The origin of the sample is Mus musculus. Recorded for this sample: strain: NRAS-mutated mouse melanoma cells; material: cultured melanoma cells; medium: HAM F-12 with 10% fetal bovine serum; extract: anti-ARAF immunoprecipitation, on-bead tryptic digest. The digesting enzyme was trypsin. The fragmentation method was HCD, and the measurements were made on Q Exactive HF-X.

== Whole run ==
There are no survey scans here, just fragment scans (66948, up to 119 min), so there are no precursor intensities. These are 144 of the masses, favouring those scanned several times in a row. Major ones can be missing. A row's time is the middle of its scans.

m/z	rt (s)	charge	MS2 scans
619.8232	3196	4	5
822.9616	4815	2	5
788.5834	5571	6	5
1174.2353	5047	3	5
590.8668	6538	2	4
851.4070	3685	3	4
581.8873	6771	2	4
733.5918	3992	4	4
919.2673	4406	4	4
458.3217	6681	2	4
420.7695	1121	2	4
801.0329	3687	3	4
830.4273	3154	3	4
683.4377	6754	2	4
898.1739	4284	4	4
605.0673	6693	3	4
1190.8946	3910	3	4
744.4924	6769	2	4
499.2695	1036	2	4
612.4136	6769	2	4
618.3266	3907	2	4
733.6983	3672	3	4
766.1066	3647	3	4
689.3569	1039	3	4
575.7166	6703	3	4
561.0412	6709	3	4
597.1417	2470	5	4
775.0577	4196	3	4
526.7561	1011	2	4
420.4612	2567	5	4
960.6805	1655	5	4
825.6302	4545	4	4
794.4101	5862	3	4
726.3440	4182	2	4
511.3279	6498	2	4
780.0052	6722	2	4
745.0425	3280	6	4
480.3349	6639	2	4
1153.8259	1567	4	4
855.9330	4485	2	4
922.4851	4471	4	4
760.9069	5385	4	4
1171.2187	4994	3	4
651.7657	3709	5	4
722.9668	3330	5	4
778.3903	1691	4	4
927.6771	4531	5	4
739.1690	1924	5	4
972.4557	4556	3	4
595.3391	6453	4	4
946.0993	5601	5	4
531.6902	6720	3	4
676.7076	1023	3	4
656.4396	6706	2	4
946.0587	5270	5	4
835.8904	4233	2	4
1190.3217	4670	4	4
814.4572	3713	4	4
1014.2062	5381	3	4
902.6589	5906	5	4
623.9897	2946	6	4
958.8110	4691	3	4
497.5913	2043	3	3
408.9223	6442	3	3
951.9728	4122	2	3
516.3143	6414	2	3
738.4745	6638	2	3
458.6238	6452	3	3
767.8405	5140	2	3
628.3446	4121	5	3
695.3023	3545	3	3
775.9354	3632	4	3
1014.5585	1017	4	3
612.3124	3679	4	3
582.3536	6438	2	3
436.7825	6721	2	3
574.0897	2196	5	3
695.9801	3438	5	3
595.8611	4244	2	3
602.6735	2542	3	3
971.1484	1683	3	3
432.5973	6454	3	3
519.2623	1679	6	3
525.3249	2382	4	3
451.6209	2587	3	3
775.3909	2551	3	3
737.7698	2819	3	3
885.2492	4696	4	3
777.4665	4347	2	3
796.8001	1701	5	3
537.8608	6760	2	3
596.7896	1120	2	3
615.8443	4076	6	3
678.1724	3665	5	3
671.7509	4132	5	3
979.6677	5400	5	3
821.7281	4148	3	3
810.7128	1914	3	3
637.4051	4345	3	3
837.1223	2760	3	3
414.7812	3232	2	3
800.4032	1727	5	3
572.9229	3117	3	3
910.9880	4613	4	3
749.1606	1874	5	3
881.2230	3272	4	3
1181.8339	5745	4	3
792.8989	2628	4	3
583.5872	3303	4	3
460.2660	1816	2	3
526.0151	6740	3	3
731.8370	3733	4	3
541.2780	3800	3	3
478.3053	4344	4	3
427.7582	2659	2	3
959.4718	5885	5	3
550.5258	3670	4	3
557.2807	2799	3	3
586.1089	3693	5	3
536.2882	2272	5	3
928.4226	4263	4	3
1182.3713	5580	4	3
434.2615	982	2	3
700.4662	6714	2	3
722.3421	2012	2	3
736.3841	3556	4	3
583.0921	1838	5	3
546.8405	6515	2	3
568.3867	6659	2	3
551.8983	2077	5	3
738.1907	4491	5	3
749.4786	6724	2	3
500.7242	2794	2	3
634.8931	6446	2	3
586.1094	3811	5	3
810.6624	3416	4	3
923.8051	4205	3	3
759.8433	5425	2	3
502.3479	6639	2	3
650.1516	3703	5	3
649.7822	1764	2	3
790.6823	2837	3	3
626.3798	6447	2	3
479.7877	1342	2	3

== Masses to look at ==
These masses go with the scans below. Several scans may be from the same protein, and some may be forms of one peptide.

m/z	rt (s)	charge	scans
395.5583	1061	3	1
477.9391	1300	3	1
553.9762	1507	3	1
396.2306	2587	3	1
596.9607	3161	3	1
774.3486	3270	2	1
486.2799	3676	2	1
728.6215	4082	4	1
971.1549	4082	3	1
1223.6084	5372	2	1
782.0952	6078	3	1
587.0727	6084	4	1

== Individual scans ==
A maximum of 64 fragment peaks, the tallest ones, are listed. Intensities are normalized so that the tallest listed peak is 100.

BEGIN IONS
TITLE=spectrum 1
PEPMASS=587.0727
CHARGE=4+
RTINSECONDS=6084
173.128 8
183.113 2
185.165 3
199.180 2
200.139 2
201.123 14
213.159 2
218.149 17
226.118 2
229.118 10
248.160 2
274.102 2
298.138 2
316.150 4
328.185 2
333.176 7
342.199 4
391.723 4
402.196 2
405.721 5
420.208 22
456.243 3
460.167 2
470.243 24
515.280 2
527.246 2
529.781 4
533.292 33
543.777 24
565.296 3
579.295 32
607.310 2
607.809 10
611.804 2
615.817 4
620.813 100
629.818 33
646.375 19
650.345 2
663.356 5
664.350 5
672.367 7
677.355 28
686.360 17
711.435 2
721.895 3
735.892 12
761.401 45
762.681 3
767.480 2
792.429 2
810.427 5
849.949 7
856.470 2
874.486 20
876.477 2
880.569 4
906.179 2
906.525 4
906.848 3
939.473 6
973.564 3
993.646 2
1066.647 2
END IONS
Match: LARFNAHEFATLVIDILSDAK via the M+1 peak [0.99]
Explained peaks: y2 (218.149); y3 (333.176); y4 (420.208); y5 (533.292); y6 (646.375); y7 (761.401); y8 (874.486); b7 (810.427); b7^2 (405.721); b8 (939.473); b8^2 (470.243); b9^2 (543.777); b10^2 (579.295); b11^2 (629.818); b12^2 (686.360); b13^2 (735.892); b14^2 (792.429); b15^2 (849.949); y2-H2O (200.139); y2-NH3 (201.123); y3-NH3 (316.150); y4-H2O (402.196); y5-H2O (515.280); y8-H2O (856.470); b6-H2O^2 (328.185); b11-H2O^2 (620.813); b12-H2O^2 (677.355); int. LV-CO (185.165); int. LV (213.159); int. ID (229.118); int. SDA (274.102); int. IDI (342.199)

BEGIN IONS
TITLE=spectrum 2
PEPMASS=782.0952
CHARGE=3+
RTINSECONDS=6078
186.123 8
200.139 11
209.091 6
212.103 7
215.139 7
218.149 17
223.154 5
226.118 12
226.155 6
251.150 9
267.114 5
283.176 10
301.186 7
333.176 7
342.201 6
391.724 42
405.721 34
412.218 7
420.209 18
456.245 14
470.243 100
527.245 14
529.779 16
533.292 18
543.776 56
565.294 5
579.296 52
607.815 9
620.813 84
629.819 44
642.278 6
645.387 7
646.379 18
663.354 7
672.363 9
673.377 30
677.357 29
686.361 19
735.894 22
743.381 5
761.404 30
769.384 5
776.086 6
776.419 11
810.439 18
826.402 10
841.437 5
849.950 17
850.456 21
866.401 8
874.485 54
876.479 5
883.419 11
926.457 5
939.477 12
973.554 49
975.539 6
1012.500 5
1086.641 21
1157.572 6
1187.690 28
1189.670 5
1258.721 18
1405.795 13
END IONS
Match: LARFNAHEFATLVIDILSDAK [0.99]
Explained peaks: y2 (218.149); y3 (333.176); y4 (420.209); y5 (533.292); y6 (646.379); y7 (761.404); y8 (874.485); y9 (973.554); y10 (1086.641); y11 (1187.690); y12 (1258.721); y13 (1405.795); b6 (673.377); b7 (810.439); b7^2 (405.721); b8 (939.477); b8^2 (470.243); b9^2 (543.776); b10^2 (579.296); b11^2 (629.819); b12^2 (686.361); b13^2 (735.894); b15^2 (849.950); y2-H2O (200.139); b11-H2O^2 (620.813); b12-H2O^2 (677.357); b15-NH3^2 (841.437); prec-H2O^3 (776.086); prec-NH3^3 (776.419); int. TL (215.139); int. IDI (342.201); b15^2 isotope (850.456)

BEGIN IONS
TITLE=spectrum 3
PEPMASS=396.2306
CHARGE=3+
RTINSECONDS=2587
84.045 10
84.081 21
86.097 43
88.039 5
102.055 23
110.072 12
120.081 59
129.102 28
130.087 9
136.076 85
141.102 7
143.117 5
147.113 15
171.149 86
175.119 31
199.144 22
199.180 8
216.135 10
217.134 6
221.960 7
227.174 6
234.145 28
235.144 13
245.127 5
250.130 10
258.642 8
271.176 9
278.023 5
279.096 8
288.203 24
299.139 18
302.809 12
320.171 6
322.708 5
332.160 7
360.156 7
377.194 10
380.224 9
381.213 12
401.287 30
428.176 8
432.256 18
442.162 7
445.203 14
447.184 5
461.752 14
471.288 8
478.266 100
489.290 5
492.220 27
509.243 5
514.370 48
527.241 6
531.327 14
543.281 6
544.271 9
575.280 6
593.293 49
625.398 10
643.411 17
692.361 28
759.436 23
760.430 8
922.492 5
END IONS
Match: SKDNVELILR [0.99]
Explained peaks: y1 (175.119); y2 (288.203); y3 (401.287); y4 (514.370); y5 (643.411); b2 (216.135); b4 (445.203); b5 (544.271); y2-NH3 (271.176); y5-H2O (625.398); b4-NH3 (428.176); b5-NH3 (527.241); E-H2O immonium (84.045); K-NH3 immonium (84.081); L/I immonium (86.097); D immonium (88.039); E immonium (102.055)
Likely also present: VVDPFSK/2 at m/z 396.22, with y1 (147.113); b2 (199.144); y2 (234.145); y3 (381.213); y4 (478.266); y5 (593.293); y6 (692.361)

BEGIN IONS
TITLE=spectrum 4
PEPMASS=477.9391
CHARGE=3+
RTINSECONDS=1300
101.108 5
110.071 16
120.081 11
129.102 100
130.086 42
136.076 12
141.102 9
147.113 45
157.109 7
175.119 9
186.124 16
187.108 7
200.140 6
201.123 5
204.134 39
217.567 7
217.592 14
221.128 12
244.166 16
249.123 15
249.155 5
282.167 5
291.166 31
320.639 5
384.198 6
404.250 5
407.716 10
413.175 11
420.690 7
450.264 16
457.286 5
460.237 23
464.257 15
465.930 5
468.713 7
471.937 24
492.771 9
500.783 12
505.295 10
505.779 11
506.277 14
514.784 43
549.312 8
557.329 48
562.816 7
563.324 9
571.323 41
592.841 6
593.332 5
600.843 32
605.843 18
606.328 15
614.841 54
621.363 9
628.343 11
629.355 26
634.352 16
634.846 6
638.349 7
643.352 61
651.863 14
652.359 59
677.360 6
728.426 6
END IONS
Match: RASSARANITLSGK [0.99]
Explained peaks: y1 (147.113); y2 (204.134); y3 (291.166); y4 (404.250); y5 (505.295); y13^2 (638.349); b6 (629.355); b8^2 (407.716); b9^2 (464.257); b10^2 (514.784); b11^2 (571.323); b12^2 (614.841); b13^2 (643.352); y1-H2O (129.102); y1-NH3 (130.086); y2-H2O (186.124); y2-NH3 (187.108); b4-H2O (384.198); b10-H2O^2 (505.779); b10-NH3^2 (506.277); b11-NH3^2 (562.816); b12-H2O^2 (605.843); b12-NH3^2 (606.328); b13-H2O^2 (634.352); b13-NH3^2 (634.846); prec-H2O^3 (471.937); int. LS (201.123); K immonium (101.108)

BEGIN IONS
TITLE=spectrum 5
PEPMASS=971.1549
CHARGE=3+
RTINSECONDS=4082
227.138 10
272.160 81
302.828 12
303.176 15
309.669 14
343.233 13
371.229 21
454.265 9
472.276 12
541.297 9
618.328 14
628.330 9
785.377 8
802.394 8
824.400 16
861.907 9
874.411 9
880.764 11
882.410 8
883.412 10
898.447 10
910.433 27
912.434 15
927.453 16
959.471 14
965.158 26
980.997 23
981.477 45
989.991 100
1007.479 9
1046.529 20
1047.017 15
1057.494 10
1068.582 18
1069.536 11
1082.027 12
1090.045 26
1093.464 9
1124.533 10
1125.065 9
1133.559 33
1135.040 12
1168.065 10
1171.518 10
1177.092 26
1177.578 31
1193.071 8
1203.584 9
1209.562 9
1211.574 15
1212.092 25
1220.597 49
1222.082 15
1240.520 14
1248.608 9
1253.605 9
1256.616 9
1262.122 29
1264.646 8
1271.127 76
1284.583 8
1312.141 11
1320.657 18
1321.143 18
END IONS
Match: SALVTSSSSLPSFPSTLSWSRDESARR [0.90]
Explained peaks: y5 (618.328); y5^2 (309.669); y14^2 (824.400); y17^2 (989.991); y18^2 (1046.529); y20^2 (1133.559); y21^2 (1177.092); y22^2 (1220.597); y23^2 (1271.127); y24^2 (1320.657); b3 (272.160); b4 (371.229); b5 (472.276); b13 (1264.646); b21^2 (1090.045); b23^2 (1212.092); y8-NH3 (959.471); y17-H2O^2 (980.997); y17-NH3^2 (981.477); y20-NH3^2 (1125.065); y21-H2O^2 (1168.065); y22-H2O^2 (1211.574); y23-H2O^2 (1262.122); y24-NH3^2 (1312.141); b5-H2O (454.265); b6-H2O (541.297); b7-H2O (628.330); b9-H2O (802.394); b23-NH3^2 (1203.584); a4 (343.233); prec-H2O^3 (965.158)

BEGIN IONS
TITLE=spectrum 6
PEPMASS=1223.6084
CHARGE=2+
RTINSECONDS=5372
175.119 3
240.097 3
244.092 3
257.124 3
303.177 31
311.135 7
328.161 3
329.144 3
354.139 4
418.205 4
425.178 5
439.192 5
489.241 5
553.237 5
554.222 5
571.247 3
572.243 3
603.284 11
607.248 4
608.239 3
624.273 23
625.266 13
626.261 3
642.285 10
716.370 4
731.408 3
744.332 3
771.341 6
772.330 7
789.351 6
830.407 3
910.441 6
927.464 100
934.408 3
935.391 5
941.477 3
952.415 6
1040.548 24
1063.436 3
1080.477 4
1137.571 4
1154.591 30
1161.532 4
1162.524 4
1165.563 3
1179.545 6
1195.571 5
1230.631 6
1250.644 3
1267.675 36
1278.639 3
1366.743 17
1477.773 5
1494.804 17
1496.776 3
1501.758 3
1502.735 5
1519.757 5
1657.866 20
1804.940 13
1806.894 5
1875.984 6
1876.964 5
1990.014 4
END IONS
Match: QAQELARSYGIPFIETS[+79.9663]AKTR [0.20]; QAQELARS[+79.9663]YGIPFIETSAKTR [0.05]; QAQELARSYGIPFIETSAKT[+79.9663]R [0.05]; QAQELARSYGIPFIET[+79.9663]SAKTR [0.05]
The site of the modification is ambiguous.
Explained peaks (best match): y1 (175.119); y5 (642.285); y16 (1876.964); y17 (1990.014); b3 (328.161); b16 (1804.940); y5-NH3 (625.266); b3-NH3 (311.135); b4-H2O (439.192)

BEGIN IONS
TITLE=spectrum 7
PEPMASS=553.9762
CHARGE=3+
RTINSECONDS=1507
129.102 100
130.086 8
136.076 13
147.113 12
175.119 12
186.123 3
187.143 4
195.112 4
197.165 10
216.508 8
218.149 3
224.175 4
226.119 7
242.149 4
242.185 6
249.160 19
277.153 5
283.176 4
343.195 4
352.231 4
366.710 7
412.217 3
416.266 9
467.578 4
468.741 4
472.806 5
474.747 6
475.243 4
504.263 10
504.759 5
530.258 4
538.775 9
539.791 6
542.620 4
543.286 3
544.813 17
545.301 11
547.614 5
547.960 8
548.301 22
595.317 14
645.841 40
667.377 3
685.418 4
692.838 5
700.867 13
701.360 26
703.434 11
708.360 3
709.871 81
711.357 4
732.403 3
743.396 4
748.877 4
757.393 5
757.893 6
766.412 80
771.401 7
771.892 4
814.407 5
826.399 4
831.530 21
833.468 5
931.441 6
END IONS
Match: KLQTLQSENSSLRR [0.99]
Explained peaks: y1 (175.119); y6 (732.403); y6^2 (366.710); y8^2 (474.747); y9^2 (538.775); y10^2 (595.317); y11^2 (645.841); y12^2 (709.871); y13^2 (766.412); b2 (242.185); y9-NH3^2 (530.258); y12-H2O^2 (700.867); y12-NH3^2 (701.360); y13-NH3^2 (757.893); b2-H2O (224.175); b3-H2O (352.231); prec-NH3^3 (548.301); int. LQ (242.149); int. LQT (343.195)

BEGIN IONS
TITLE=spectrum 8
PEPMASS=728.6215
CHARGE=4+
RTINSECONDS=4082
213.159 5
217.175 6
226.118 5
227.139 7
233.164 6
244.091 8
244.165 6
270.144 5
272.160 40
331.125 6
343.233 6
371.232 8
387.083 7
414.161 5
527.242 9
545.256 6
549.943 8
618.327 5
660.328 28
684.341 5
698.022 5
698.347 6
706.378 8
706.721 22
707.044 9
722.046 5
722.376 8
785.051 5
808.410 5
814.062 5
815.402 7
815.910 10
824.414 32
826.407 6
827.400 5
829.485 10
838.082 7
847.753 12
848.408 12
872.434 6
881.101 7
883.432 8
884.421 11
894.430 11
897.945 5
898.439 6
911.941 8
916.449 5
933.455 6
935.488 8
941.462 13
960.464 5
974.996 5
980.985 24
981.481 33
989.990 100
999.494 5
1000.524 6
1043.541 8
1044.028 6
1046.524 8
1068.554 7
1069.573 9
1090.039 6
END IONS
Same neutral mass as scan 5, at another charge and at about the same time. Recurring here: that scan's b3, b4, b21^2, y5, y14^2, y17^2 and y18^2.
Match: SALVTSSSSLPSFPSTLSWSRDESARR [0.90]
Explained peaks: y5 (618.327); y14^2 (824.414); y14^3 (549.943); y15^2 (897.945); y16^2 (941.462); y17^2 (989.990); y17^3 (660.328); y18^2 (1046.524); y18^3 (698.022); y21^3 (785.051); y22^3 (814.062); y23^3 (847.753); b3 (272.160); b4 (371.232); b21^2 (1090.039); y7-NH3 (872.434); y14-H2O^2 (815.402); y14-NH3^2 (815.910); y17-H2O^2 (980.985); y17-NH3^2 (981.481); a3 (244.165); a4 (343.233); int. LV (213.159); y15^2 isotope (898.439)

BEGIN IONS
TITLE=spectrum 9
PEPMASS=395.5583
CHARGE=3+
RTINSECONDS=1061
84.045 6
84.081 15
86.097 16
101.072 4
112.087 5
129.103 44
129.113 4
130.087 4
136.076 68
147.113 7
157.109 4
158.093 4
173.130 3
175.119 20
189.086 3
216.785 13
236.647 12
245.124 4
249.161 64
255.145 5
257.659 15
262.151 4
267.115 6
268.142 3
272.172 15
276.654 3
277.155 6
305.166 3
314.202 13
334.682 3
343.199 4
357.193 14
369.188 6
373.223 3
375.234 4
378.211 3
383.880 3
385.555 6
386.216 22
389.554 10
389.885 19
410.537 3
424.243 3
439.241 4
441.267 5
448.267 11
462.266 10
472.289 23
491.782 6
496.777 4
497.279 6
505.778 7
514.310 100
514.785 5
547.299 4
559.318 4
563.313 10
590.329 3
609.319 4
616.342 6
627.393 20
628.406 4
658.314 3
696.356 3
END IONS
Match: RRQQGSPLSR [0.99]
Explained peaks: y1 (175.119); y2 (262.151); y3 (375.234); y4 (472.289); y4^2 (236.647); y5 (559.318); y6 (616.342); y9^2 (514.785); b2^2 (157.109); b3 (441.267); b6^2 (357.193); b8^2 (462.266); b9^2 (505.778); y1-NH3 (158.093); y2-NH3 (245.124); b3-NH3 (424.243); b4-NH3^2 (276.654); b5-NH3 (609.319); b5-NH3^2 (305.166); b6-NH3 (696.356); b9-H2O^2 (496.777); a1 (129.113); prec-H2O^3 (389.554); prec-NH3^3 (389.885); Q-NH3 immonium (84.045); L/I immonium (86.097); Q immonium (101.072); R-NH3 immonium (112.087)

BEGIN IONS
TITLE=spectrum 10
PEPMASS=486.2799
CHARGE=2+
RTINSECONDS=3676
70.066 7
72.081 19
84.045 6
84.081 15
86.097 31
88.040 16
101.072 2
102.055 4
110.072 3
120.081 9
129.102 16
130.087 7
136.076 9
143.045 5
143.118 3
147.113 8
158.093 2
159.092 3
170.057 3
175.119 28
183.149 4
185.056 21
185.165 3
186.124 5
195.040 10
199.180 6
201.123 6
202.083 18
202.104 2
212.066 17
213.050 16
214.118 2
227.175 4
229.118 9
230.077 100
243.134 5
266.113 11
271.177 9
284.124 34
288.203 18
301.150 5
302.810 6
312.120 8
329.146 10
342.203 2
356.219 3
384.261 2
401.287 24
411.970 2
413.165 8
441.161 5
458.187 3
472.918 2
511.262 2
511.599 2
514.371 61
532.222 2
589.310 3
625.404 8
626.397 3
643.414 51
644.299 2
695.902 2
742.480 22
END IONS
Compared with scan 3, this peptide measures about 215.12 Da lighter. Recurring here: scan 3's y1, y2, y3, y4 and y5. Moved by the same mass: scan 3's b4 to 230.077 (b2 here), b5 to 329.146 (b3 here).
Match: DNVELILR [0.99]
Explained peaks: y1 (175.119); y2 (288.203); y3 (401.287); y4 (514.371); y5 (643.414); y6 (742.480); b2 (230.077); b3 (329.146); b4 (458.187); y1-NH3 (158.093); y2-NH3 (271.177); y3-NH3 (384.261); y5-H2O (625.404); b2-H2O (212.066); b2-NH3 (213.050); b3-NH3 (312.120); b4-NH3 (441.161); a1 (88.040); a2 (202.083); a3 (301.150); int. NV-CO (186.124); int. LI-CO (199.180); int. VE-CO (201.123); int. NV (214.118); int. LI (227.175); int. VE (229.118); int. EL (243.134); int. VEL (342.203); int. ELI (356.219); V immonium (72.081); E-H2O immonium (84.045); L/I immonium (86.097); E immonium (102.055)

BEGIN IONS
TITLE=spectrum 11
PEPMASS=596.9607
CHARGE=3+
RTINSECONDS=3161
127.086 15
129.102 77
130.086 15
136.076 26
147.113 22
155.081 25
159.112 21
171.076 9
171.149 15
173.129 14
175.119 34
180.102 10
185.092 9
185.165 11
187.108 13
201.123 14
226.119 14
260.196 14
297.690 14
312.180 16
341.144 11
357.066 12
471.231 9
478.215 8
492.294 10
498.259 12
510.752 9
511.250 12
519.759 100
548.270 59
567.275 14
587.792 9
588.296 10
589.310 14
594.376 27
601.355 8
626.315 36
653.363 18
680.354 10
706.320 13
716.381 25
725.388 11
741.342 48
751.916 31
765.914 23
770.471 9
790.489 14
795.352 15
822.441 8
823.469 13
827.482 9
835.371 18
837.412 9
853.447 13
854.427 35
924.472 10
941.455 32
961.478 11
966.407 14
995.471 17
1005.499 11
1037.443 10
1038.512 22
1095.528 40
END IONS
Match: IKAPQDVAMEDLEDKS [0.90]
Explained peaks: y4 (478.215); y6 (706.320); y7 (835.371); y8 (966.407); y9 (1037.443); b6 (653.363); b8 (823.469)

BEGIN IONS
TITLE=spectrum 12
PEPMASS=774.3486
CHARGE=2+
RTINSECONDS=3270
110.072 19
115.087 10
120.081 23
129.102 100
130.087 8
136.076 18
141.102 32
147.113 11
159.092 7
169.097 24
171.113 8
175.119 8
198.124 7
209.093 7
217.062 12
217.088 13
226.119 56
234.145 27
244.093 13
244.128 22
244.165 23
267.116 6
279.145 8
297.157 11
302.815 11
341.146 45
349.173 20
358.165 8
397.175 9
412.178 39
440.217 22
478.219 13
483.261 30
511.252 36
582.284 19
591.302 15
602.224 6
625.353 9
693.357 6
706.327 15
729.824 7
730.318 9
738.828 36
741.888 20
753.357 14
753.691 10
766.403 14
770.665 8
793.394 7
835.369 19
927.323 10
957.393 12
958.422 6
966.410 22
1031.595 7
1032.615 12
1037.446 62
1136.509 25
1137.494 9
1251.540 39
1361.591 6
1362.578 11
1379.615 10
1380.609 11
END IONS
Against scan 11, this peptide measures about 241.18 Da lighter. Shared peaks include that scan's y4, y6, y7, y8 and y9. Shifted by that mass: that scan's b6 to 412.178 (b4 here), b8 to 582.284 (b6 here).
Match: APQDVAMEDLEDKS [0.99]
Explained peaks: y2 (234.145); y3 (349.173); y4 (478.219); y5 (591.302); y6 (706.327); y7 (835.369); y8 (966.410); y9 (1037.446); y10 (1136.509); y11 (1251.540); y12 (1379.615); y13^2 (738.828); b2 (169.097); b3 (297.157); b4 (412.178); b5 (511.252); b6 (582.284); b9 (957.393); y12-H2O (1361.591); y12-NH3 (1362.578); y13-H2O^2 (729.824); y13-NH3^2 (730.318); b3-H2O (279.145); a2 (141.102); int. VA (171.113); int. PQ-CO (198.124); int. PQ (226.119); int. QD (244.093); int. DK (244.128); int. PQD (341.146); int. PQDV (440.217); y12 isotope (1380.609)

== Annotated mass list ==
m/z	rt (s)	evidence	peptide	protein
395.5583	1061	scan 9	RRQQGSPLSR	Git2
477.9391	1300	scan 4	RASSARANITLSGK	Uncharacterized protein C11orf98 homolog (Q9D937)
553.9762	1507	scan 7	KLQTLQSENSSLRR	Git2
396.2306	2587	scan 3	SKDNVELILR	Git2
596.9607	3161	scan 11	IKAPQDVAMEDLEDKS	Uncharacterized protein C11orf98 homolog (Q9D937)
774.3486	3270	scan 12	APQDVAMEDLEDKS	Uncharacterized protein C11orf98 homolog (Q9D937)
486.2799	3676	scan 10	DNVELILR	Git2
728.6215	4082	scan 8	SALVTSSSSLPSFPSTLSWSRDESARR	Git2
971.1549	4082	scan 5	SALVTSSSSLPSFPSTLSWSRDESARR	Git2
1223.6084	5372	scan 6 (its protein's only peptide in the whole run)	QAQELARSYGIPFIETS[+79.9663]AKTR (only a guess)	Kras, if the peptide is right (rests on one peptide)
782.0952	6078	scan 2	LARFNAHEFATLVIDILSDAK	Git2
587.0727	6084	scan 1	LARFNAHEFATLVIDILSDAK via the M+1 peak	Git2

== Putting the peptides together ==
- Scans 1, 2, 3, 5, 7, 8, 9 and 10: 6 peptides of ARF GTPase-activating protein GIT2 (Git2, Q9JLQ2). These scans cover residues 333-373, 413-426 and 500-526 of its 708 residues.
- Scans 4, 11 and 12: 3 peptides of Uncharacterized protein C11orf98 homolog (Q9D937). These scans cover residues 54-67 and 108-123 of its 123 residues.